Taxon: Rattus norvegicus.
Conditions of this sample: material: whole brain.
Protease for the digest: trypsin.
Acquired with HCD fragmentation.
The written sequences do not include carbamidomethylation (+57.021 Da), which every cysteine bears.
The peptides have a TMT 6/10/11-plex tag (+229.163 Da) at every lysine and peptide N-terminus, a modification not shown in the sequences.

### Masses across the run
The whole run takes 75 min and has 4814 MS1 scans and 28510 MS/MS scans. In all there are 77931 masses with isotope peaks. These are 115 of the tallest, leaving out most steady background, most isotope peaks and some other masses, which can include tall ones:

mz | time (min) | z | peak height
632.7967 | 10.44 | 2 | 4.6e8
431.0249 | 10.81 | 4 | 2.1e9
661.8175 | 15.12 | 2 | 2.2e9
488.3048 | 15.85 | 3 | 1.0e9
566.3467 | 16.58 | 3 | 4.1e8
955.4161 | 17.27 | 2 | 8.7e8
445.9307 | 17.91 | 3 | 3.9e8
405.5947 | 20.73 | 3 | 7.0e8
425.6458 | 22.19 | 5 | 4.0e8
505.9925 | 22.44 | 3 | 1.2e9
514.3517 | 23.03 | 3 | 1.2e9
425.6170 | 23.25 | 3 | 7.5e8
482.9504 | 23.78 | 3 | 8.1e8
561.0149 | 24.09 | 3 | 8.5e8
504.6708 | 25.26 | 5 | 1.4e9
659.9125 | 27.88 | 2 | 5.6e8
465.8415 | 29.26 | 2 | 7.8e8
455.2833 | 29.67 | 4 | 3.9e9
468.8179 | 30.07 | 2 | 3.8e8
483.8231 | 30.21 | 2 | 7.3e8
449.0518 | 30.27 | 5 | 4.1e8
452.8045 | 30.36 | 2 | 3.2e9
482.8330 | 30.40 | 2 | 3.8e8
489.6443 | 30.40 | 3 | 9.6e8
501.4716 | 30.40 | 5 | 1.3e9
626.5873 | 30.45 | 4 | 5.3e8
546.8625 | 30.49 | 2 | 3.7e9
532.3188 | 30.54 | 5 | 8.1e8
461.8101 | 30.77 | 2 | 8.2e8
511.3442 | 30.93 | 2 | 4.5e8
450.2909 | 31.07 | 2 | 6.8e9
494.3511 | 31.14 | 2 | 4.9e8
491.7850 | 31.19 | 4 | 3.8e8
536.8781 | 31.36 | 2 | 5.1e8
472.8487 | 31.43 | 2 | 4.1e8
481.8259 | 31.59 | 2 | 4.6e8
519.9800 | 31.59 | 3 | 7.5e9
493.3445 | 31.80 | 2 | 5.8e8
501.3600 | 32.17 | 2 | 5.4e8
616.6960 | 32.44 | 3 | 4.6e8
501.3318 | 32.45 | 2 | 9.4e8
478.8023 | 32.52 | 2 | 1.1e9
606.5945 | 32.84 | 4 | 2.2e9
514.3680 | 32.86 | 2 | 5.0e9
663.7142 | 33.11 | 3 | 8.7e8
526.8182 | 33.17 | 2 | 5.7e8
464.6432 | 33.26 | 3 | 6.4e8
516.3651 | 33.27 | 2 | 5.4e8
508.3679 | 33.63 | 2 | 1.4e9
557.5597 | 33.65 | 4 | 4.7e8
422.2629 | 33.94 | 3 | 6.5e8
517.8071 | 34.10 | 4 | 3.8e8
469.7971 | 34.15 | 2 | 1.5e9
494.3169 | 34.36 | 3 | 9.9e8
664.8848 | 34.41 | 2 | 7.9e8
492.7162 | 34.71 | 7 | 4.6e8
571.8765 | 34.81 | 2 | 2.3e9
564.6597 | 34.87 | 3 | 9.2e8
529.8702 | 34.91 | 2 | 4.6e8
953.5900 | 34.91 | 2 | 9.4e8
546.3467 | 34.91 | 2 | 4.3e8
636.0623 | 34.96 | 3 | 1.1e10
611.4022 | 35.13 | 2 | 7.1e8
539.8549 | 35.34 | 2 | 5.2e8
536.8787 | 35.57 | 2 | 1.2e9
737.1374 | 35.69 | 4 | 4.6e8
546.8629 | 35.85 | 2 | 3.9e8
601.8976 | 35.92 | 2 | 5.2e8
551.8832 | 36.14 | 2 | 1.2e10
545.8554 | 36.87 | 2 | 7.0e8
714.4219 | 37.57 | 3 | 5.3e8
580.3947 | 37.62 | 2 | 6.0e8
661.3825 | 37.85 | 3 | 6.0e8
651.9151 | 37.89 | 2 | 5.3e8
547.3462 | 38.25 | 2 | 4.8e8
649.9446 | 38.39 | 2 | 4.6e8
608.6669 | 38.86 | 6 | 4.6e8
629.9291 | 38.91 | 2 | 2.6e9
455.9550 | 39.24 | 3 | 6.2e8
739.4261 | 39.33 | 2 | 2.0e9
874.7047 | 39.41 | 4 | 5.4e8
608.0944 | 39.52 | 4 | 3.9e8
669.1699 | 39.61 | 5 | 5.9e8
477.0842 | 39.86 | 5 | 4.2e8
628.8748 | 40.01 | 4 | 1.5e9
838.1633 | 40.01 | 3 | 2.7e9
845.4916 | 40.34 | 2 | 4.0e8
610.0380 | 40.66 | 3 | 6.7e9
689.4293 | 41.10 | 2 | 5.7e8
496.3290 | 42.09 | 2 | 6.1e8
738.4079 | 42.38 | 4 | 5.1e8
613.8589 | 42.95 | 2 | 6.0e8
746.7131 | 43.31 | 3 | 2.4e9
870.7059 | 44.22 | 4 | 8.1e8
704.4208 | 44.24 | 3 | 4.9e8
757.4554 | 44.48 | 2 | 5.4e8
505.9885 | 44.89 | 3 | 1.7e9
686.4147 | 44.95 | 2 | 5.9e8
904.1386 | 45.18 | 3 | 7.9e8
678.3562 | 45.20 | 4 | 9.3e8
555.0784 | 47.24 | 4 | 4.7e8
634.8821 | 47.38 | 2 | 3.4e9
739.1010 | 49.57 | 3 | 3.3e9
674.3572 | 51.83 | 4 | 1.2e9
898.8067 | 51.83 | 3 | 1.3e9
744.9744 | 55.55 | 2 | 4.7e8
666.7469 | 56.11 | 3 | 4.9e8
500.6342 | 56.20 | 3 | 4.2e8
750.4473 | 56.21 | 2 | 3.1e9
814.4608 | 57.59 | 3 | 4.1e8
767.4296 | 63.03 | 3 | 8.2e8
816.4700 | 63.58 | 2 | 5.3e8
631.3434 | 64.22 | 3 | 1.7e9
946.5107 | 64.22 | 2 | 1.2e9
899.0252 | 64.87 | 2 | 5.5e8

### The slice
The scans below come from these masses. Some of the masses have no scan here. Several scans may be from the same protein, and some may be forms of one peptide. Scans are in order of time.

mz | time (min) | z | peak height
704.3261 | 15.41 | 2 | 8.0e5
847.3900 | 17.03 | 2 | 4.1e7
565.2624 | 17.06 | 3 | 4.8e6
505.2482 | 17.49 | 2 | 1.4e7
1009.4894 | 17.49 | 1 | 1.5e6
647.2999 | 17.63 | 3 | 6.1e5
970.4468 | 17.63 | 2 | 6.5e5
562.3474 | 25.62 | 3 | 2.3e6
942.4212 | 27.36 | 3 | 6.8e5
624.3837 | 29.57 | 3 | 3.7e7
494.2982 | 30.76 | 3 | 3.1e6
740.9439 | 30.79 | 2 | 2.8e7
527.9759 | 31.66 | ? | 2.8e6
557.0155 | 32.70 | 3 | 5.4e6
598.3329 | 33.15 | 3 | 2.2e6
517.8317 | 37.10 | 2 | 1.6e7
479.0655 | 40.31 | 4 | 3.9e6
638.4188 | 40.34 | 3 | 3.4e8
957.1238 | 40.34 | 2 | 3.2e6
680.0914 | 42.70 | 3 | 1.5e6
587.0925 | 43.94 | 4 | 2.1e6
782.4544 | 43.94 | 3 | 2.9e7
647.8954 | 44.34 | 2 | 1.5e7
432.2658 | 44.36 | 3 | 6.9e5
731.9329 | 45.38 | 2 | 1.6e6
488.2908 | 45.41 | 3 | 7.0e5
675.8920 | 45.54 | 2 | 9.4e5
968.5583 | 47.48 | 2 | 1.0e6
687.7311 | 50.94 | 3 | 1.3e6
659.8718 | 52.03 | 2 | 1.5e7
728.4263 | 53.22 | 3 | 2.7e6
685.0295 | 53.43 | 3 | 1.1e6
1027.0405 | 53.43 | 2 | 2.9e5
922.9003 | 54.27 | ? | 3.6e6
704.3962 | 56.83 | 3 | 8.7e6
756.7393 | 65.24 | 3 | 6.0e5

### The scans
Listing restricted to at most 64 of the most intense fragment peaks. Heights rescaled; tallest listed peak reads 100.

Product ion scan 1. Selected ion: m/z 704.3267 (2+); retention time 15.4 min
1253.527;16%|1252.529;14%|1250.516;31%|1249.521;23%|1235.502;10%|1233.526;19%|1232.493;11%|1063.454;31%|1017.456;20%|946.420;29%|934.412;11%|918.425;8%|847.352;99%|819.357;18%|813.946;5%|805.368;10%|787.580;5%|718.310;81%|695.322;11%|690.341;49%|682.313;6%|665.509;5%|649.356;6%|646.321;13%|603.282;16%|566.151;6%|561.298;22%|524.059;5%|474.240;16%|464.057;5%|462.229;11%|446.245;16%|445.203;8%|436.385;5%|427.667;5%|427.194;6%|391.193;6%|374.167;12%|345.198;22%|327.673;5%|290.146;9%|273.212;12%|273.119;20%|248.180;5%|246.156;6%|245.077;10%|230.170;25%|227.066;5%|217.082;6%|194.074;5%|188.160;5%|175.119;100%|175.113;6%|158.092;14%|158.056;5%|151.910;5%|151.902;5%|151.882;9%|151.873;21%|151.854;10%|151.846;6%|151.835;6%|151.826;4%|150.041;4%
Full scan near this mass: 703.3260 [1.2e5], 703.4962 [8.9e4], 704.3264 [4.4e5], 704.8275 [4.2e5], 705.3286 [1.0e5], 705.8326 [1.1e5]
Peptide call: DEEDEVATDR 0.99
Fragment matches:
mz,ion
175.12,y1
847.35,b5
718.31,b4
690.34,y6
1063.45,y9
946.42,b6
230.17,intact tag
561.30,y5
345.20,b1
273.12,y2-NH3
1017.46,b7
1233.53,b9
819.36,a5
603.28,b3
446.25,a2
474.24,b2
158.09,y1-NH3
374.17,y3-NH3
934.41,y8
695.32,prec-H2O++
462.23,y4
805.37,y7
245.08,internal-ED
290.15,y2
445.20,y4-NH3
918.43,a6
391.19,y3
217.08,internal-TD
227.07,internal-ED-H2O

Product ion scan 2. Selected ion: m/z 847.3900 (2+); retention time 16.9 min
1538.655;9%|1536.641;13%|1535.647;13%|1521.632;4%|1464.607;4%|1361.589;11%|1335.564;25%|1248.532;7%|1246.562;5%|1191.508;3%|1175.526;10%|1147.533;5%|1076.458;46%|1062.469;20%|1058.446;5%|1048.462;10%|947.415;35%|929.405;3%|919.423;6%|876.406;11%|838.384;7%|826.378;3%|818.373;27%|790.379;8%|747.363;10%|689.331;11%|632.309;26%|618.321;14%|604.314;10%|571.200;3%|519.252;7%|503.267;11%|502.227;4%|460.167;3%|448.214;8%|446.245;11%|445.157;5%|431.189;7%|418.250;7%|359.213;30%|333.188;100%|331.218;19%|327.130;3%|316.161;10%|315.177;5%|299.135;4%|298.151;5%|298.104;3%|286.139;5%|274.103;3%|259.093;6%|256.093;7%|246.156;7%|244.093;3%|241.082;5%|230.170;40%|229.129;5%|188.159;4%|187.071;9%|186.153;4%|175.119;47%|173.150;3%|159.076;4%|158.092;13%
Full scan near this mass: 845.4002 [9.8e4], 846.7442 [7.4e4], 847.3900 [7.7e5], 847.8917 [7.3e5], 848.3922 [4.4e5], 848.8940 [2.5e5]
Peptide call: ESGEGEEEVADSAR 0.99
Fragment matches:
mz,ion
333.19,y3
175.12,y1
1076.46,b8
230.17,intact tag
947.42,b7
359.21,b1
818.37,b6
632.31,b4
1335.56,y13
1062.47,y10
331.22,a1
618.32,y6
158.09,y1-NH3
446.25,b2
503.27,b3
1361.59,b11
876.41,y8
689.33,b5
747.36,y7
316.16,y3-NH3
604.31,a4
1175.53,b9
1048.46,a8
187.07,internal-GE
790.38,a6
448.21,y4
418.25,a2
431.19,y4-NH3
246.16,y2
519.25,y5
1248.53,y12
256.09,internal-SGE-H2O
838.38,prec-H2O++
919.42,a7
259.09,internal-EE
241.08,internal-EE-H2O
229.13,y2-NH3
1058.45,b8-H2O
445.16,internal-EGEE
315.18,y3-H2O
286.14,internal-VAD
1246.56,b10
1147.53,a9
159.08,internal-SA
502.23,y5-NH3
1191.51,y11
244.09,internal-GEG
274.10,internal-SGE
929.41,b7-H2O

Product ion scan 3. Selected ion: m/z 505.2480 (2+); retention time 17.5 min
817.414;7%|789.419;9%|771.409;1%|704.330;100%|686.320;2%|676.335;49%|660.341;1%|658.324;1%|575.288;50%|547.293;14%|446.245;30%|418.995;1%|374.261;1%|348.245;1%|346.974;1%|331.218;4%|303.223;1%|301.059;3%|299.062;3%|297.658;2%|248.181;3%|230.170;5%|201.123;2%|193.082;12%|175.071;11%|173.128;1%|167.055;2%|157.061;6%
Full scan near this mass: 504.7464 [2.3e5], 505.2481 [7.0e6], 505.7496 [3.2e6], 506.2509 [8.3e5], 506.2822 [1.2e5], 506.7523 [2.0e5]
Peptide call: TDEEISS 0.95
Fragment matches:
mz,ion
704.33,b4
575.29,b3
676.34,a4
446.25,b2
547.29,a3
193.08,y2
175.07,y2-H2O
789.42,a5
817.41,b5
230.17,intact tag
331.22,b1
686.32,b4-H2O
201.12,internal-IS
303.22,a1
173.13,internal-IS-CO

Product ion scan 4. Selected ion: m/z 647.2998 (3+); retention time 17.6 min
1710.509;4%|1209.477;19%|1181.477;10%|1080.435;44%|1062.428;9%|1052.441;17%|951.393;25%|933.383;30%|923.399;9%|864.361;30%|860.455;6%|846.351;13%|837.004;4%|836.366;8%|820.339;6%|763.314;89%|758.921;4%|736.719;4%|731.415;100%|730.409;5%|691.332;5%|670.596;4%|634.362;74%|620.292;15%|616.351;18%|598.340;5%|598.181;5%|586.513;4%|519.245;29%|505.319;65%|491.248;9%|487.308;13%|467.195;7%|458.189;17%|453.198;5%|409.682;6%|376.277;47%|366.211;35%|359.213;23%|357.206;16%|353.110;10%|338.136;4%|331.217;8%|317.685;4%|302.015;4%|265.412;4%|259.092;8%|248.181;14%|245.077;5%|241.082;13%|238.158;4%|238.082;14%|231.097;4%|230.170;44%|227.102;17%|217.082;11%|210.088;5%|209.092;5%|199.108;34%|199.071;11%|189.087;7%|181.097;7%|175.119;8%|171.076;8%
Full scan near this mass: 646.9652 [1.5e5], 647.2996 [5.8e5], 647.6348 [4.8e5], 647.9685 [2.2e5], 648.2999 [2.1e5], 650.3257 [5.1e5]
Peptide call: ECEDTSEEPEEK 0.99
Fragment matches:
mz,ion
731.42,y4
763.31,b4
634.36,y3
505.32,y2
376.28,y1
230.17,intact tag
1080.44,b7
366.21,y4++
199.11,internal-EP-CO
933.38,b6-H2O
864.36,b5
519.25,b2
951.39,b6
359.21,b1
1209.48,b8
616.35,y3-H2O
227.10,internal-EP
1052.44,a7
357.21,y4-H2O++
620.29,a3
487.31,y2-H2O
846.35,b5-H2O
241.08,internal-EE-H2O
199.07,internal-DT-H2O
217.08,internal-DT
1181.48,a8
491.25,a2
923.40,a6
1062.43,b7-H2O
171.08,internal-TS-H2O
836.37,a5
331.22,a1
259.09,internal-EE
189.09,internal-TS
860.46,y5
209.09,internal-EP-H2O
245.08,internal-ED
317.69,y3++
231.10,internal-EE-CO

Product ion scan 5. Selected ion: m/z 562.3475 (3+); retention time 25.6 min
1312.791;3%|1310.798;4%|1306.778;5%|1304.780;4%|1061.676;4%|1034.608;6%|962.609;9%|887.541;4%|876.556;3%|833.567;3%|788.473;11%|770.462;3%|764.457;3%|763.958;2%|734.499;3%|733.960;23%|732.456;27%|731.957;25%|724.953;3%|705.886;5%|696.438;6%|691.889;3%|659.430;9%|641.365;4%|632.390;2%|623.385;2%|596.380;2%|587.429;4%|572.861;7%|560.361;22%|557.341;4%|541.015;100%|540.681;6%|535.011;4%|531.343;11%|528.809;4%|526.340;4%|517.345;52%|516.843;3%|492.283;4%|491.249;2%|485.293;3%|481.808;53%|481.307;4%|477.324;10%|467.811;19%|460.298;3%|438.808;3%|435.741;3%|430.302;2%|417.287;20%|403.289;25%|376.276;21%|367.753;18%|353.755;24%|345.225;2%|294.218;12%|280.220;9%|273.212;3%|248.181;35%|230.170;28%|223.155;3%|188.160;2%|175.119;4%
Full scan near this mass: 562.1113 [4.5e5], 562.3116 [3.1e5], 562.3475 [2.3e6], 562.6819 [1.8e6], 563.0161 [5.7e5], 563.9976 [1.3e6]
Peptide call: KFVEVM[+15.9949]TK 0.99
Fragment matches:
mz,ion
541.02,prec-CH4SO+++
481.81,b4++
230.17,intact tag
560.36,y3-CH4SO
376.28,y1
417.29,b3++
367.75,b2++
294.22,b1++
531.34,b5++
788.47,y5-CH4SO
477.32,y2
962.61,b4
659.43,y4-CH4SO
1034.61,y7-CH4SO
587.43,b1
1061.68,b5
887.54,y6-CH4SO
460.30,y2-NH3
833.57,b3
734.50,b2

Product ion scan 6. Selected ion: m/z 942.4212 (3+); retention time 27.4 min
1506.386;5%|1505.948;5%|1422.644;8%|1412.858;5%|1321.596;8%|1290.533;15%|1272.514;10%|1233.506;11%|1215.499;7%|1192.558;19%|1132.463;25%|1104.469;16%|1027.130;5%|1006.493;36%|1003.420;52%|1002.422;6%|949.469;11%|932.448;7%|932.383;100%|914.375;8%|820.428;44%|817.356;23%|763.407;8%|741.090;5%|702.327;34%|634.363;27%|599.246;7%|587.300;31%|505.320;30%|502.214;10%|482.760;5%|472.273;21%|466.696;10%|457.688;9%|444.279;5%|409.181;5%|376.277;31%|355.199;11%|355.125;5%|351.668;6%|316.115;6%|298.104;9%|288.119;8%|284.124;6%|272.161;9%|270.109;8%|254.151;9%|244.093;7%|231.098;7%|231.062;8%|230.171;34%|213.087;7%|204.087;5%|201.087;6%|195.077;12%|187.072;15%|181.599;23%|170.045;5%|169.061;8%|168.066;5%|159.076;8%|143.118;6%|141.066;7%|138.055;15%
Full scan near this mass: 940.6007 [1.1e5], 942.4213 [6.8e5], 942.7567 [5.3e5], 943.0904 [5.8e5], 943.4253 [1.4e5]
Peptide call: GGQDDDDAETGLTEGEGEGEEEK 0.99
Fragment matches:
mz,ion
932.38,b7
1003.42,b8
820.43,y5
1006.49,y7
230.17,intact tag
702.33,b5
587.30,b4
376.28,y1
505.32,y2
634.36,y3
1132.46,b9
817.36,b6
472.27,b3
1192.56,y9
1104.47,a9
1290.53,b11
187.07,internal-DA
949.47,y6
1233.51,b10
1272.51,b11-H2O
298.10,internal-DAE-H2O
254.15,internal-TGL-H2O
272.16,internal-TGL
231.06,internal-DD
270.11,internal-ETG-H2O
1422.64,y11
1321.60,y10
159.08,internal-TG
288.12,internal-ETG
914.38,b7-H2O
763.41,y4
213.09,internal-ET-H2O
231.10,internal-ET
1215.50,b10-H2O
141.07,internal-TG-H2O
244.09,internal-QD
932.45,y6-NH3
201.09,internal-AE
316.12,internal-DAE
444.28,a3

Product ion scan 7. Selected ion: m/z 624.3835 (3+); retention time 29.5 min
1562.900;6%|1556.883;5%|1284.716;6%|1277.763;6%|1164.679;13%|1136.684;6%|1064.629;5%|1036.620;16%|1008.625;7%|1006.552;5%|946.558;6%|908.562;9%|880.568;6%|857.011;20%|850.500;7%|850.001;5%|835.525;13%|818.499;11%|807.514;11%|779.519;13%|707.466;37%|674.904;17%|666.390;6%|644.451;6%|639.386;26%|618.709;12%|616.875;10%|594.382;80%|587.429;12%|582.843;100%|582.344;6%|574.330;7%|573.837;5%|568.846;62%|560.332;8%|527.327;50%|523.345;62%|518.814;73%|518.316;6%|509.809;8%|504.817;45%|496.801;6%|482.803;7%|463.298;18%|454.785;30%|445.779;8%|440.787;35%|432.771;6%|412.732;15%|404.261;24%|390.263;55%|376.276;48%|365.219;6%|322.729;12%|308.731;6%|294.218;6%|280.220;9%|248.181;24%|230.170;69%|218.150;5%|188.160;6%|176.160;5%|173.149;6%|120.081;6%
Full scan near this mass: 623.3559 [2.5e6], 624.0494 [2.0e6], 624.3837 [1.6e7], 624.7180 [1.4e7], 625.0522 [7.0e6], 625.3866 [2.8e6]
Peptide call: KGYTQQLAFK 0.99
Fragment matches:
mz,ion
582.84,b6++
594.38,y3
518.81,b5++
230.17,intact tag
523.35,y2
376.28,y1
707.47,y4
454.79,b4++
639.39,b7++
404.26,b3++
674.90,b8++
1036.62,b5
835.53,y5
1164.68,b6
779.52,a3
618.71,prec-NH3+++
322.73,b2++
587.43,b1
818.50,y5-NH3
807.51,b3
908.56,b4
509.81,b5-H2O++
445.78,b4-H2O++
1008.63,a5
574.33,b6-NH3++
1136.68,a6
294.22,b1++
1277.76,b7
120.08,imm F
666.39,b8-NH3++
946.56,y6-NH3
644.45,b2
1284.72,y9
880.57,a4
1064.63,y7
573.84,b6-H2O++

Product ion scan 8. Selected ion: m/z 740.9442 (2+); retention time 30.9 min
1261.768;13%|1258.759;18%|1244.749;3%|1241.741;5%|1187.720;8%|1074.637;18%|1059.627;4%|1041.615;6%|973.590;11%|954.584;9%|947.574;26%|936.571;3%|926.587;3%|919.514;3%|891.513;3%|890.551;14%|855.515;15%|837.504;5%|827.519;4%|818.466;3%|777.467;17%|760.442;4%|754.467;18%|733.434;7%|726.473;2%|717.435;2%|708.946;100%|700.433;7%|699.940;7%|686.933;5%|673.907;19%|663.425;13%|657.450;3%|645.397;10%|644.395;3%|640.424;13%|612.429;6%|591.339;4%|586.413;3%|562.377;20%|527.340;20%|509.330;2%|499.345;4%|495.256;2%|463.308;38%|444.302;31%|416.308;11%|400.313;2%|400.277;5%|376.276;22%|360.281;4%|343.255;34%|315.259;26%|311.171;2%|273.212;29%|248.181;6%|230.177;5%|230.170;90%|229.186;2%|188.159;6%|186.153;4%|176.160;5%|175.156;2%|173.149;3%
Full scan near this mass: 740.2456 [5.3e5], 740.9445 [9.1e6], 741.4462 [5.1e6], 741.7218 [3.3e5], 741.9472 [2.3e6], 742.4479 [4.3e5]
Peptide call: LTM[+15.9949]LNTVSK 0.99
Fragment matches:
mz,ion
708.95,prec-CH4SO++
230.17,intact tag
463.31,y2
343.26,b1
444.30,b2
315.26,a1
376.28,y1
527.34,b3-CH4SO
562.38,y3
754.47,b5-CH4SO
1074.64,y8-CH4SO
777.47,y5
855.52,b6-CH4SO
890.55,y6
640.42,b4-CH4SO
663.43,y4
973.59,y7-CH4SO
416.31,a2
954.58,b7-CH4SO
1041.62,b8-CH4SO
760.44,y5-NH3
591.34,b3
919.51,b6
818.47,b5
891.51,a6

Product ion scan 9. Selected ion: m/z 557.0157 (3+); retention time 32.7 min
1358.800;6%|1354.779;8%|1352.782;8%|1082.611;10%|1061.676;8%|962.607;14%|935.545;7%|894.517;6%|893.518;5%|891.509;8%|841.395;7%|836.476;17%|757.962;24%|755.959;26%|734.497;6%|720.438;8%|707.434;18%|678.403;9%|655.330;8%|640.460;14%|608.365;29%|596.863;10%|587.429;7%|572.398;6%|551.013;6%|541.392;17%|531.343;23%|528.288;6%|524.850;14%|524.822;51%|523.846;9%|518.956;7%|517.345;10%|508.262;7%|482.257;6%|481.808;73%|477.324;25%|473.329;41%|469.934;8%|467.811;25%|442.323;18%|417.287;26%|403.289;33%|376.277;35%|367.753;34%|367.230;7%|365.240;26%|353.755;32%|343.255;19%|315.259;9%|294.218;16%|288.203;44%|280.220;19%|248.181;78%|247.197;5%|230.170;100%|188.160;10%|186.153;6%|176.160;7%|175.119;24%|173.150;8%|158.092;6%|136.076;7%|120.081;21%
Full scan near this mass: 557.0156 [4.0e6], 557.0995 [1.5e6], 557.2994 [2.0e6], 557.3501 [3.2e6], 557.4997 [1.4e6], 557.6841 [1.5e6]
Compared with scan 5, this peptide measures about 16.00 Da lighter. The peaks in common include scan 5's b2++, b3++, b4, b4++, b5, b5++, y1 and y2.
Peptide call: KFVEVMTK 0.99
Fragment matches:
mz,ion
230.17,intact tag
481.81,b4++
376.28,y1
367.75,b2++
608.37,y3
417.29,b3++
477.32,y2
531.34,b5++
120.08,imm F
707.43,y4
836.48,y5
294.22,b1++
962.61,b4
596.86,b6++
1082.61,y7
1061.68,b5
935.55,y6
587.43,b1
734.50,b2
551.01,prec-H2O+++

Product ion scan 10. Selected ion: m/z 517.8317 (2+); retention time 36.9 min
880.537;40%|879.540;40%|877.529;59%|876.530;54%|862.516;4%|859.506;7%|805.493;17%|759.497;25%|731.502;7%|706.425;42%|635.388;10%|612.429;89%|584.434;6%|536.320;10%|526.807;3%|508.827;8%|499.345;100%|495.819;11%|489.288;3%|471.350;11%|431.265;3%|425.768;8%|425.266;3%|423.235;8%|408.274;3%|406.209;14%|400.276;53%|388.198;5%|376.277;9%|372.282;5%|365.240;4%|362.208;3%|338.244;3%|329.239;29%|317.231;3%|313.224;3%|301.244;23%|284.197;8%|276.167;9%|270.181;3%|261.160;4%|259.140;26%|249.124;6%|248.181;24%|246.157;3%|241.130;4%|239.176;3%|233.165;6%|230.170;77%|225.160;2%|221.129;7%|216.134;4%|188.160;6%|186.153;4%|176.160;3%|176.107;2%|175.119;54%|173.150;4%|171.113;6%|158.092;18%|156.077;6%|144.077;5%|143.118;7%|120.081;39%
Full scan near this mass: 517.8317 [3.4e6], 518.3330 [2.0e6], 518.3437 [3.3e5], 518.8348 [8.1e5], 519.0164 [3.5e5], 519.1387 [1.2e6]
Peptide call: VAVLFTR 0.99
Fragment matches:
mz,ion
499.35,b3
612.43,b4
230.17,intact tag
175.12,y1
400.28,b2
706.43,y6
120.08,imm F
329.24,b1
259.14,y2-NH3
759.50,b5
301.24,a1
158.09,y1-NH3
406.21,y3-NH3
471.35,a3
635.39,y5
536.32,y4
276.17,y2
423.24,y3
508.83,prec-H2O++
284.20,internal-AVL
731.50,a5
221.13,internal-FT-CO
143.12,internal-AV-CO
171.11,internal-AV
233.17,internal-LF-CO
584.43,a4
249.12,internal-FT
372.28,a2
261.16,internal-LF
431.27,internal-AVLF
362.21,internal-LFT

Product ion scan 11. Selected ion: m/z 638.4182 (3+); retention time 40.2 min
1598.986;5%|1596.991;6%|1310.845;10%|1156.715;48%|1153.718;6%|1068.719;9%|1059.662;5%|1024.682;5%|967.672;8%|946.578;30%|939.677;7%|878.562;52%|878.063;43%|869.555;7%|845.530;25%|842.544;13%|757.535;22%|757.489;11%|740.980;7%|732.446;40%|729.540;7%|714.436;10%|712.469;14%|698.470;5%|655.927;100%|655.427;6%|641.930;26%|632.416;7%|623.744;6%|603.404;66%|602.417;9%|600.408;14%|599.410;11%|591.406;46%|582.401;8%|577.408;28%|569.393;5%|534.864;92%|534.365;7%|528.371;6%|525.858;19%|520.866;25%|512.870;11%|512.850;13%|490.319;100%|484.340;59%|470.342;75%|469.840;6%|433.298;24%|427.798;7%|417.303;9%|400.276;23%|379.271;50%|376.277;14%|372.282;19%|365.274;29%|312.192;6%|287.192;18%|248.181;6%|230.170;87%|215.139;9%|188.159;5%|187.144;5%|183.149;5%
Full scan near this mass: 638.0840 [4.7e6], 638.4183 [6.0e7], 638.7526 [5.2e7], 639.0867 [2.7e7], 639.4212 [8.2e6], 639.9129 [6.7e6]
Peptide call: GIKPITLELGGK 0.99
Fragment matches:
mz,ion
490.32,y3
655.93,b8++
534.86,b6++
230.17,intact tag
603.40,y4
484.34,b5++
379.27,b3++
1156.72,y9
591.41,b7++
732.45,y5
946.58,y7
845.53,y6
433.30,y2
400.28,b2
757.54,b3
525.86,b6-H2O++
372.28,a2
287.19,b1
376.28,y1
712.47,b9++
757.49,y10++
1310.85,b8
714.44,y5-H2O
1068.72,b6
215.14,internal-IT
967.67,b5
582.40,b7-H2O++
427.80,b4++
740.98,b10++
632.42,prec-H2O+++
939.68,a5
729.54,a3
312.19,internal-PIT
1059.66,y8
187.14,internal-IT-CO

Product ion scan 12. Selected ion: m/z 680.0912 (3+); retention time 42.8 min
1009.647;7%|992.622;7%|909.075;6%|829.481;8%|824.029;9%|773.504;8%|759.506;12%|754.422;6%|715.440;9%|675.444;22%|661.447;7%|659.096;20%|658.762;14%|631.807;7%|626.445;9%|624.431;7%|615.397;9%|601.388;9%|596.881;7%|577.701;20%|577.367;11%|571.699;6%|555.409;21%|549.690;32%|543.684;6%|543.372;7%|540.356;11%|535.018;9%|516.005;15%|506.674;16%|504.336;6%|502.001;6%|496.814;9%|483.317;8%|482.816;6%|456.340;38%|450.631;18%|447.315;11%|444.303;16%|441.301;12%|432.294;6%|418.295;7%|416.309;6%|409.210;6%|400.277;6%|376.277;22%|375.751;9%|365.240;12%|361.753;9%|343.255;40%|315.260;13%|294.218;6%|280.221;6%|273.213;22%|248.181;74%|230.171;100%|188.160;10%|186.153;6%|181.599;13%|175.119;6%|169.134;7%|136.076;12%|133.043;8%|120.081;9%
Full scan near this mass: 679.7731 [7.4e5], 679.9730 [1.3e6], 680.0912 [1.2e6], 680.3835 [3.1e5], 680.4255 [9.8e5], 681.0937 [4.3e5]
Peptide call: KYLEKPVTM[+15.9949]LL 0.90
Fragment matches:
mz,ion
230.17,intact tag
675.44,b5++
659.10,prec-CH4SO+++ M+1
658.76,prec-CH4SO+++
136.08,imm Y
824.03,b8++
375.75,b2++
496.81,b4++
773.50,b7++
992.62,b4
294.22,b1++
432.29,b3++

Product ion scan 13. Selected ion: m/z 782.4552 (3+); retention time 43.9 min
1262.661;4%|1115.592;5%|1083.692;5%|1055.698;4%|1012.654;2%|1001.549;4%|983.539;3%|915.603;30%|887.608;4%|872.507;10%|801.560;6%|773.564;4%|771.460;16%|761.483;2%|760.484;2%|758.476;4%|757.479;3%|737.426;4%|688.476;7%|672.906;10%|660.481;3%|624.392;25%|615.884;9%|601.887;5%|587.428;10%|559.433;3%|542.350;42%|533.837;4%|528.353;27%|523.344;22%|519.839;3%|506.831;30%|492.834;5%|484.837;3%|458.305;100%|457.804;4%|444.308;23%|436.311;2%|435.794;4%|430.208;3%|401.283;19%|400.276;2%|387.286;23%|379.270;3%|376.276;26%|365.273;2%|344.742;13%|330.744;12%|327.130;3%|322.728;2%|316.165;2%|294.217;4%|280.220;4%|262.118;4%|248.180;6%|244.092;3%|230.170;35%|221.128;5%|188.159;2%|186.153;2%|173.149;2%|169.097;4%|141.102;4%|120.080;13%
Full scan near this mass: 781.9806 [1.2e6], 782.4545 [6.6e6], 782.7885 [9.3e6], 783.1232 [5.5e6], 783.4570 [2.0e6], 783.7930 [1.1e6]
Peptide call: KTLNPAFNETFTFK 0.99
Fragment matches:
mz,ion
458.31,b4++
542.35,b6++
230.17,intact tag
506.83,b5++
915.60,b4
376.28,y1
624.39,y3
523.34,y2
401.28,b3++
771.46,y4
120.08,imm F
344.74,b2++
872.51,y5
587.43,b1
672.91,b8++
615.88,b7++
688.48,b2
801.56,b3
1115.59,y7
1083.69,b6
773.56,a3
887.61,a4
1055.70,a6
1001.55,y6
294.22,b1++
737.43,b9++
169.10,internal-PA
141.10,internal-PA-CO
533.84,b6-NH3++
262.12,internal-FN
1262.66,y8
244.09,internal-NE
559.43,a1
660.48,a2
983.54,y6-H2O
430.21,internal-NPAF
316.17,internal-PAF
1012.65,b5

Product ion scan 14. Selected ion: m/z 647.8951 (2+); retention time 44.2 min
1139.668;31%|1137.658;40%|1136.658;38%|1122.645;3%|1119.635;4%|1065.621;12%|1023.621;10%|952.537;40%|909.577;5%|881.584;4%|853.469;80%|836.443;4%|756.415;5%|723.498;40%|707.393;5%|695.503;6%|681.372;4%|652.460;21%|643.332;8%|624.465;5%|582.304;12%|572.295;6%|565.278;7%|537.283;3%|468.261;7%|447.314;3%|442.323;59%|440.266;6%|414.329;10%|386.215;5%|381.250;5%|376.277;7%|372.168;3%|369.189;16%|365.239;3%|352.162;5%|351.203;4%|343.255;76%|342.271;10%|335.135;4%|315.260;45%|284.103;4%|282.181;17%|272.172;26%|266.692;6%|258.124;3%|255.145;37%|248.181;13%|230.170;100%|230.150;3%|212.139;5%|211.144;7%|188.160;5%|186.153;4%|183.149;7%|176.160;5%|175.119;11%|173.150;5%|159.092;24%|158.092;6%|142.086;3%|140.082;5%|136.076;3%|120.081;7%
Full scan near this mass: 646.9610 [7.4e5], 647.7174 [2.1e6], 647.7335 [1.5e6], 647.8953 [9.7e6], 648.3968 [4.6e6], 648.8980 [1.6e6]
Peptide call: IVPLAWNPR 0.99
Fragment matches:
mz,ion
230.17,intact tag
853.47,y7
343.26,b1
442.32,b2
315.26,a1
723.50,b5
952.54,y8
255.15,y2-NH3
272.17,y2
159.09,imm W
652.46,b4
282.18,internal-PLA
369.19,y3-NH3
582.30,internal-PLAWN
175.12,y1
414.33,a2
1023.62,b7
643.33,y5
468.26,y8-NH3++
211.14,internal-PL
183.15,internal-PL-CO
572.30,y4
695.50,a5
158.09,y1-NH3
756.42,y6
624.47,a4
909.58,b6
386.22,y3
381.25,internal-VPLA
881.58,a6
836.44,y7-NH3
372.17,internal-AWN
258.12,internal-AW

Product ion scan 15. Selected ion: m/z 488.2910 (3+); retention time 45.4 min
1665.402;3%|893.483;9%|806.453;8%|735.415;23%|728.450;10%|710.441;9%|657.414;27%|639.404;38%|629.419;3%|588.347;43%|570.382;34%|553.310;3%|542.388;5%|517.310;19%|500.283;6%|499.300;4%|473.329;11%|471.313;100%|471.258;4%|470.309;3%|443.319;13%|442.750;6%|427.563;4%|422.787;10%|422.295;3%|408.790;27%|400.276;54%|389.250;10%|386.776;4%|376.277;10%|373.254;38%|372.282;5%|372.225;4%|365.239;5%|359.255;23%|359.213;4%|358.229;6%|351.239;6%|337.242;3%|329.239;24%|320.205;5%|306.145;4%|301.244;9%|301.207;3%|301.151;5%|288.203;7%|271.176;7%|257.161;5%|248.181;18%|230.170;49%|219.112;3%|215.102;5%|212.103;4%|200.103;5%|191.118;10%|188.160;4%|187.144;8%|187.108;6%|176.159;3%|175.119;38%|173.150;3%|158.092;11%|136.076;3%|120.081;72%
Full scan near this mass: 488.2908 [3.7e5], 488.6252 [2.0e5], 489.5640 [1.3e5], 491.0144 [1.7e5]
Peptide call: VAAVSAFAQTLR 0.99
Fragment matches:
mz,ion
471.31,b3
120.08,imm F
400.28,b2
230.17,intact tag
588.35,y5
639.40,b5-H2O
175.12,y1
570.38,b4
657.41,b5
329.24,b1
735.42,y6
517.31,y4
443.32,a3
158.09,y1-NH3
728.45,b6
191.12,internal-AF-CO
389.25,y3
710.44,b6-H2O
301.24,a1
893.48,y8
806.45,y7
288.20,y2
271.18,y2-NH3
187.11,internal-VS
500.28,y4-NH3
372.28,a2
542.39,a4
200.10,internal-AQ
301.15,internal-AQT
499.30,y4-H2O
372.23,y3-NH3
306.15,internal-SAF
219.11,internal-AF
629.42,a5

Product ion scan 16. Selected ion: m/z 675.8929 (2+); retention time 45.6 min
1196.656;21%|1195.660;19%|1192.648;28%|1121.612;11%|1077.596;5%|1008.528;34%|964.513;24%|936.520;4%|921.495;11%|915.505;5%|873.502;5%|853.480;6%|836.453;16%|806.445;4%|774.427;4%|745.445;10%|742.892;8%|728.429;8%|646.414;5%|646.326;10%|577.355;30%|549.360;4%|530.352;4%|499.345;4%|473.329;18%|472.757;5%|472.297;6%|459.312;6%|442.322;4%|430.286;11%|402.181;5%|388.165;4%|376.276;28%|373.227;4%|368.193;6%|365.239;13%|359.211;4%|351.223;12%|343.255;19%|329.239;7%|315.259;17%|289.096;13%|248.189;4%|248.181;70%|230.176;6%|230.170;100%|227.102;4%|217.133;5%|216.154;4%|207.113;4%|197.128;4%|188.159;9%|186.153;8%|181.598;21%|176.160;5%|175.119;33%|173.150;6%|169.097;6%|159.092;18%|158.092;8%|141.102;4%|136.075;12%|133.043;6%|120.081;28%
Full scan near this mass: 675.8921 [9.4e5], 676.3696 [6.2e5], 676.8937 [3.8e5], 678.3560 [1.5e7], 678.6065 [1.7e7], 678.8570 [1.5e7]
Peptide call: ISFVCQIVR 0.99
Fragment matches:
mz,ion
230.17,intact tag
1008.53,y8
175.12,y1
577.36,b3
120.08,imm F
964.51,b6
343.26,b1
315.26,a1
836.45,b5
430.29,b2
921.50,y7
158.09,y1-NH3
133.04,imm C(cam)
402.18,internal-CQI
1077.60,b7
388.17,internal-VCQ
549.36,a3
936.52,a6
774.43,y6

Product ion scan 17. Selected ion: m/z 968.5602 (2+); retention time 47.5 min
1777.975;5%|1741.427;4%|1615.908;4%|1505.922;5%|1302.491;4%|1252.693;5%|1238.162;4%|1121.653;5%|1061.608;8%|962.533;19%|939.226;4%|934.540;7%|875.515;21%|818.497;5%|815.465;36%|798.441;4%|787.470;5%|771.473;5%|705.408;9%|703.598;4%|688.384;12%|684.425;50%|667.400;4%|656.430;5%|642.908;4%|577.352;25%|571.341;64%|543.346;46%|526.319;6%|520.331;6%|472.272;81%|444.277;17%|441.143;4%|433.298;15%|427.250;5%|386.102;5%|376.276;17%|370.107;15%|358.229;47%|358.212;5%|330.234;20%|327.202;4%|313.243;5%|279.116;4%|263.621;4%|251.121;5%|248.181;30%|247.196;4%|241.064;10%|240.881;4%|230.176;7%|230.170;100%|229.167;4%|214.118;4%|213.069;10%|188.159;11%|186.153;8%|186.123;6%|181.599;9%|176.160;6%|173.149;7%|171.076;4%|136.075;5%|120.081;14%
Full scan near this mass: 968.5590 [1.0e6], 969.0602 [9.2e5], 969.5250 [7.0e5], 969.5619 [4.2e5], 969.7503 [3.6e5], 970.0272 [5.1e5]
Peptide call: QNVIMFVGLQGSGK 0.99
Fragment matches:
mz,ion
230.17,intact tag
472.27,b2
571.34,b3
684.43,b4
358.23,b1
543.35,a3
815.47,b5
577.35,y4
875.52,y7
330.23,a1
962.53,b6
376.28,y1
444.28,a2
433.30,y2
120.08,imm F
688.38,y5-NH3
705.41,y5
1061.61,b7
934.54,a6
186.12,internal-NV-CO
520.33,y3
1252.69,y10
251.12,internal-MF-CO
818.50,y6
656.43,a4
1121.65,y9
787.47,a5
214.12,internal-NV
798.44,b5-NH3
327.20,internal-NVI
667.40,b4-NH3
279.12,internal-MF

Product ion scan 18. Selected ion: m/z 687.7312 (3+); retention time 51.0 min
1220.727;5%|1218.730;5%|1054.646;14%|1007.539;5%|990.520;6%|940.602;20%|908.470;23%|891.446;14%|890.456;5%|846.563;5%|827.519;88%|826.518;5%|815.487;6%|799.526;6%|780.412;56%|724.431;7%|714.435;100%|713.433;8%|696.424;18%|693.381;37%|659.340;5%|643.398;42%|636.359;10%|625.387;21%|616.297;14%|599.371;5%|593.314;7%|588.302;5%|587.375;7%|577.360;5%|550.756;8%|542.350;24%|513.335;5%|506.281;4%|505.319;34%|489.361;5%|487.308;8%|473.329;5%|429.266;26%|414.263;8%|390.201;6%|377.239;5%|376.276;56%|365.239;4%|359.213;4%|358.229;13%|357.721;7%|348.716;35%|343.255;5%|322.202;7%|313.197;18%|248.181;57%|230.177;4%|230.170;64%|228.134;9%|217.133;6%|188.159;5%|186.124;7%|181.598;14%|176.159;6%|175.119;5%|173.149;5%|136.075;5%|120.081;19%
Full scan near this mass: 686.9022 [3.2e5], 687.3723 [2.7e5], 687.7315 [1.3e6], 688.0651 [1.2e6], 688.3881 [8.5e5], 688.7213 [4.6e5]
Peptide call: QAITALLNVQSGMEK 0.99
Fragment matches:
mz,ion
714.44,b5
827.52,b6
230.17,intact tag
376.28,y1
780.41,y5
643.40,b4
693.38,y4
505.32,y2
429.27,b2
542.35,b3
908.47,y6
625.39,b4-H2O
940.60,b7
696.42,b5-H2O
891.45,y6-NH3
1054.65,b8
358.23,b1
636.36,y3
228.13,internal-LN
487.31,y2-H2O
990.52,y7-NH3
799.53,a6
1007.54,y7
890.46,y6-H2O

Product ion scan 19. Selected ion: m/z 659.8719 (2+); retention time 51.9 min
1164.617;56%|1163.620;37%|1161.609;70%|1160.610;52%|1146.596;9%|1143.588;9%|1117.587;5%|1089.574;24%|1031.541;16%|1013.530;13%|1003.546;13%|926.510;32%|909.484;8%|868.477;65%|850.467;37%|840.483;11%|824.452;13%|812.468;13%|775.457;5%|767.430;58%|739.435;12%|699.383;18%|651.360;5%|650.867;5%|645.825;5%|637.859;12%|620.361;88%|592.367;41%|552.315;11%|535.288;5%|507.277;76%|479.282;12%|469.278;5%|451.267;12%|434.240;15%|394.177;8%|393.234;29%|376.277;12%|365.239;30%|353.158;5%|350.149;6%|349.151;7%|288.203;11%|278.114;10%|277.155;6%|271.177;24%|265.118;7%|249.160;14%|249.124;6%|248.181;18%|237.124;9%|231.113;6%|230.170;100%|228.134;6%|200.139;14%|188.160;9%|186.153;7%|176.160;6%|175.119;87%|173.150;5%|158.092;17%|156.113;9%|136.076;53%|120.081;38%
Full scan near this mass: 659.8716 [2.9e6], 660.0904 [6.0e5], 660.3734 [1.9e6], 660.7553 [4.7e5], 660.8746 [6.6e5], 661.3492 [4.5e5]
Peptide call: YNIFTYLR 0.99
Fragment matches:
mz,ion
230.17,intact tag
620.36,b3
175.12,y1
507.28,b2
868.48,b5
767.43,b4
136.08,imm Y
592.37,a3
120.08,imm F
850.47,b5-H2O
926.51,y7
365.24,a1
393.23,b1
271.18,y2-NH3
699.38,y5
158.09,y1-NH3
1031.54,b6
434.24,y3-NH3
249.16,internal-YL-CO
200.14,internal-NI-CO
1013.53,b6-H2O
812.47,y6
1003.55,a6
451.27,y3
479.28,a2
739.44,a4
288.20,y2
840.48,a5
552.32,y4
237.12,internal-TY-CO
909.48,y7-NH3
265.12,internal-TY
231.11,internal-FT-H2O
228.13,internal-NI
277.16,internal-YL
249.12,internal-FT
651.36,prec-NH3++
650.87,prec-H2O++
535.29,y4-NH3

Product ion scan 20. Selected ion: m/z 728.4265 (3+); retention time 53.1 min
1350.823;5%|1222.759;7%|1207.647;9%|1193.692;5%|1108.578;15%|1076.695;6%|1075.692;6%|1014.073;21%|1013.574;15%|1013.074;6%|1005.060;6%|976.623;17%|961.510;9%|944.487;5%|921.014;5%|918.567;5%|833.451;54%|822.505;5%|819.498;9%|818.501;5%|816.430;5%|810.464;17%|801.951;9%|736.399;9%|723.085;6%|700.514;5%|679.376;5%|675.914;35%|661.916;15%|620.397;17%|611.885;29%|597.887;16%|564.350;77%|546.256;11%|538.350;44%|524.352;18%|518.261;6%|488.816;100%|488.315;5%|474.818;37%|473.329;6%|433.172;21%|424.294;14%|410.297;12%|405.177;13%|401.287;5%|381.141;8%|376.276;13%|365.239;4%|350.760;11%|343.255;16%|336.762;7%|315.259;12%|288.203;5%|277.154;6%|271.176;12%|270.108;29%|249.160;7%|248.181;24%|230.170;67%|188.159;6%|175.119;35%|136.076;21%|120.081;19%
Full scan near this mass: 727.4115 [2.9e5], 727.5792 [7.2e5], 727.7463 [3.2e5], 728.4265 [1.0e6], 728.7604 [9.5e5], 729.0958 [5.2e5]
Peptide call: LKFEVFQPGDYIIR 0.99
Fragment matches:
mz,ion
488.82,b4++
564.35,y4
230.17,intact tag
833.45,y7
538.35,b5++
175.12,y1
675.91,b7++
611.89,b6++
270.11,internal-PGD
136.08,imm Y
433.17,internal-PGDY
120.08,imm F
976.62,b4
810.46,b10++
343.26,b1
1108.58,y9
424.29,b3++
315.26,a1
271.18,y2-NH3
350.76,b2++
546.26,internal-PGDYI
801.95,b10-NH3++
961.51,y8
1207.65,y10
736.40,y6
249.16,internal-YI-CO
1222.76,b6
1076.70,b5 M+1
1075.69,b5
277.15,internal-YI
816.43,y7-NH3
288.20,y2
679.38,y5
944.49,y8-NH3
1350.82,b7
921.01,y13++
401.29,y3
700.51,b2

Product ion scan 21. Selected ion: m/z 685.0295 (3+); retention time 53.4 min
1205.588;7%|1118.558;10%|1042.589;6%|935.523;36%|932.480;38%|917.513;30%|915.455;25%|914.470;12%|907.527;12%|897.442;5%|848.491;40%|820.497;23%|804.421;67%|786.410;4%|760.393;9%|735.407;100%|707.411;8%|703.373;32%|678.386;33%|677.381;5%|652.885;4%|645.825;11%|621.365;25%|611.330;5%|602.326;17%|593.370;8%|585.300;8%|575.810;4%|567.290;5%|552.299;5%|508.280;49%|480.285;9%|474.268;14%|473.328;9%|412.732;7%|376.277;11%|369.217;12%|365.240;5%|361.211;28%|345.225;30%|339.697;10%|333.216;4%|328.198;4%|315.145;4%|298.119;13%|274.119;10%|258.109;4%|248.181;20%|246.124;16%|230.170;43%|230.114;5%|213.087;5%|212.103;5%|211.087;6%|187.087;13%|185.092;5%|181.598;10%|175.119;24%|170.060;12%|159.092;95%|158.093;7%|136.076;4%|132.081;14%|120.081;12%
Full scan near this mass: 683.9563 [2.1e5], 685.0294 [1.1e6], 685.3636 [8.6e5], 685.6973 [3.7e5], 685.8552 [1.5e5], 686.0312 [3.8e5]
Peptide call: MFIGGLSWQTTQEGLR 0.99
Fragment matches:
mz,ion
735.41,b5
159.09,imm W
804.42,y7
508.28,b2
230.17,intact tag
848.49,b6
932.48,y8
935.52,b7
678.39,b4
703.37,y6
917.51,b7-H2O
345.23,y3
361.21,b1
621.37,b3
915.46,y8-NH3
175.12,y1
820.50,a6
602.33,y5
246.12,internal-SW-CO
474.27,y4
120.08,imm F
907.53,a7
914.47,y8-H2O
274.12,internal-SW
1118.56,y9
480.29,a2
585.30,y5-NH3
593.37,a3
707.41,a5
1205.59,y10
158.09,y1-NH3
212.10,internal-QT-H2O
230.11,internal-QT
328.20,y3-NH3
333.22,a1
315.15,internal-WQ
258.11,internal-QE
786.41,y7-H2O

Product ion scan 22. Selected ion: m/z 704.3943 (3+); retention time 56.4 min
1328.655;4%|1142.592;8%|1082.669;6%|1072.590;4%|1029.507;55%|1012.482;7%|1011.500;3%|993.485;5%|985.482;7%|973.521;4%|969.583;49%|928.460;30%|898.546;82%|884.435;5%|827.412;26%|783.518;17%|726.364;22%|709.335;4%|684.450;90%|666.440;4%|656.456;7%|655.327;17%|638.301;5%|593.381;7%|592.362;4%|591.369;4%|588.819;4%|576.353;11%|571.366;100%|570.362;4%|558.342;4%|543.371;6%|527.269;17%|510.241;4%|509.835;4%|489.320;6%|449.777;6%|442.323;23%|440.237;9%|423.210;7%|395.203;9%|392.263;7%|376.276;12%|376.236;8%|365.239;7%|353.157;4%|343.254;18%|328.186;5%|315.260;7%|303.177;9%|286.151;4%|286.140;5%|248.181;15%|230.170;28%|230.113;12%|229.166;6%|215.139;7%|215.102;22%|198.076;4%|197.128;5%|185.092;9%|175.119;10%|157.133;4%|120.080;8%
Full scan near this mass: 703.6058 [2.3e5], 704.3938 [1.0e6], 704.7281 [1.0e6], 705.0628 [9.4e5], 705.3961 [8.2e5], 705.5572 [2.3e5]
Peptide call: IVEIVDAITTTAQSHQR 0.99
Fragment matches:
mz,ion
571.37,b3
684.45,b4
898.55,b6
1029.51,y9
969.58,b7
928.46,y8
230.17,intact tag
827.41,y7
442.32,b2
215.10,internal-VD
726.36,y6
343.25,b1
655.33,y5
527.27,y4
783.52,b5
175.12,y1
440.24,y3
303.18,y2
1142.59,y10
656.46,a4
315.26,a1
1012.48,y9-NH3
215.14,internal-IT
423.21,y3-NH3
543.37,a3
1082.67,b8
197.13,internal-IT-H2O
328.19,internal-IVD
638.30,y5-NH3
286.14,internal-VDA
666.44,b4-H2O
286.15,y2-NH3
510.24,y4-NH3
353.16,internal-QSH
1328.66,y12
709.34,y6-NH3
1011.50,y9-H2O

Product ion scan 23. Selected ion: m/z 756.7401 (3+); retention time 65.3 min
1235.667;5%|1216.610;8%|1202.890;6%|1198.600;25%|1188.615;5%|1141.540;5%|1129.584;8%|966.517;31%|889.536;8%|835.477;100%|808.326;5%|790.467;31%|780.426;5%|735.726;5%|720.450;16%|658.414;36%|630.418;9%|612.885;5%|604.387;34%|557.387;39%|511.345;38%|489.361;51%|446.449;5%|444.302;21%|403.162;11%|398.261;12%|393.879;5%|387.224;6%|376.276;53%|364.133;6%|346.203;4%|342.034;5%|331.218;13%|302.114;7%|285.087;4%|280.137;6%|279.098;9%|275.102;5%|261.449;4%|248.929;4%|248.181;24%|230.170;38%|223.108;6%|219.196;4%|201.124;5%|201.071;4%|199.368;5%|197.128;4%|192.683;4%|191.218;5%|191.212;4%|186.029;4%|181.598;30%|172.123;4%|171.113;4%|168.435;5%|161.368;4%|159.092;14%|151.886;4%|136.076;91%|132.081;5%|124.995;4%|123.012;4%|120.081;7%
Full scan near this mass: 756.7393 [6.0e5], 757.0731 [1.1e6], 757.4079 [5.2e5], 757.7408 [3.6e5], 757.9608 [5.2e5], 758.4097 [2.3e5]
Peptide call: TILYDMYSYVWDIK 0.99
Fragment matches:
mz,ion
835.48,b5
136.08,imm Y
376.28,y1
489.36,y2
557.39,b3
230.17,intact tag
604.39,y3
790.47,y4
966.52,b6
1198.60,b8-H2O
444.30,b2
720.45,b4
159.09,imm W
331.22,b1
279.10,internal-YD
1129.58,b7
889.54,y5
1216.61,b8
302.11,internal-WD
387.22,y4-NH3++
1188.62,a8

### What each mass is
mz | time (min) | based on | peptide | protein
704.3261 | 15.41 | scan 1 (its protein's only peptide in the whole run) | DEEDEVATDR | Kcnj12 (rests on one peptide)
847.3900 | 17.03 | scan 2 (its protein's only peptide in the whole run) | ESGEGEEEVADSAR | Lrrc47 (rests on one peptide)
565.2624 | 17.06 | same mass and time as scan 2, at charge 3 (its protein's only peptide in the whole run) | ESGEGEEEVADSAR | Lrrc47 (rests on one peptide)
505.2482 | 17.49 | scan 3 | TDEEISS | Stxbp1
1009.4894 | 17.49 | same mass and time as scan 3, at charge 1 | TDEEISS | Stxbp1
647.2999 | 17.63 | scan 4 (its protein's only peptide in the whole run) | ECEDTSEEPEEK | Slc43a2 (rests on one peptide)
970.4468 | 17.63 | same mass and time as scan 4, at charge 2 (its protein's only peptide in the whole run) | ECEDTSEEPEEK | Slc43a2 (rests on one peptide)
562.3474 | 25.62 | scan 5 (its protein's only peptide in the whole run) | KFVEVM[+15.9949]TK | Stx3 (rests on one peptide)
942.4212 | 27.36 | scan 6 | GGQDDDDAETGLTEGEGEGEEEK | Syt2
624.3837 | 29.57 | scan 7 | KGYTQQLAFK | C3
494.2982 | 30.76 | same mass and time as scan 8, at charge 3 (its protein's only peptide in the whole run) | LTM[+15.9949]LNTVSK | Sh3gl1 (rests on one peptide)
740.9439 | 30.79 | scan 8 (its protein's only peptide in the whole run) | LTM[+15.9949]LNTVSK | Sh3gl1 (rests on one peptide)
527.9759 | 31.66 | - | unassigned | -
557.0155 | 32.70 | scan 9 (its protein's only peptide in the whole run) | KFVEVMTK | Stx3 (rests on one peptide)
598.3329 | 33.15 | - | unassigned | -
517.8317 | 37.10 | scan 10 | VAVLFTR | Grm2 (or a close relative)
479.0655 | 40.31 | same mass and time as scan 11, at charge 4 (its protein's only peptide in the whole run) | GIKPITLELGGK | Aldh9a1 (rests on one peptide)
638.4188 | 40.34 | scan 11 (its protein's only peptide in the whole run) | GIKPITLELGGK | Aldh9a1 (rests on one peptide)
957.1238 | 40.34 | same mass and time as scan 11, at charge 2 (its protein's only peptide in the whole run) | GIKPITLELGGK | Aldh9a1 (rests on one peptide)
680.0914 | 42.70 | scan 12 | KYLEKPVTM[+15.9949]LL | Dlat
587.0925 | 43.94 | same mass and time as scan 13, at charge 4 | KTLNPAFNETFTFK | Syt2
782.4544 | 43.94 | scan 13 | KTLNPAFNETFTFK | Syt2
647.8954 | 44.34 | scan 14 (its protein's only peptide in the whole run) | IVPLAWNPR | Cntnap1 (rests on one peptide)
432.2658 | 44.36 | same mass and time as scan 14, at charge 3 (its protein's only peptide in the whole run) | IVPLAWNPR | Cntnap1 (rests on one peptide)
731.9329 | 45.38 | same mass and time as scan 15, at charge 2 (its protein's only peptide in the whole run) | VAAVSAFAQTLR | Rfx3 (rests on one peptide)
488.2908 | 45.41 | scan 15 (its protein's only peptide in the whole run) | VAAVSAFAQTLR | Rfx3 (rests on one peptide)
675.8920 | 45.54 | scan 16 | ISFVCQIVR | Dock1
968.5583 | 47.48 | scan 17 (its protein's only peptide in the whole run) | QNVIMFVGLQGSGK | Srp54 (rests on one peptide)
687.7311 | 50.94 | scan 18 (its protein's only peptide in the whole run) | QAITALLNVQSGMEK | Sos1 (rests on one peptide)
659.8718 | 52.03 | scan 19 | YNIFTYLR | Grm2
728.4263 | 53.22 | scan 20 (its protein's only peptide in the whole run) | LKFEVFQPGDYIIR | Hcn2 (rests on one peptide)
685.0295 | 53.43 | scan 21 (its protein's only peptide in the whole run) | MFIGGLSWQTTQEGLR | Msi1 (rests on one peptide)
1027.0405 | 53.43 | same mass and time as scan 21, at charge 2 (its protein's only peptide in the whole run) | MFIGGLSWQTTQEGLR | Msi1 (rests on one peptide)
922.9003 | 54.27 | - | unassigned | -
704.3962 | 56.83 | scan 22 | IVEIVDAITTTAQSHQR | Pfkm
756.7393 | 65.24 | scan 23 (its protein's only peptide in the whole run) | TILYDMYSYVWDIK | Oga (rests on one peptide)

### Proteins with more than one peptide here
- Scans 6 and 13: 2 peptides of Synaptotagmin-2 (Syt2, P29101). These scans cover residues 116-138 and 201-214 of its 422 residues.
- Scans 10 and 19: 2 peptides of Metabotropic glutamate receptor 2 (Grm2, P31421). These scans cover residues 265-271 and 453-460 of its 872 residues. 1 of the peptides could also come from a close relative.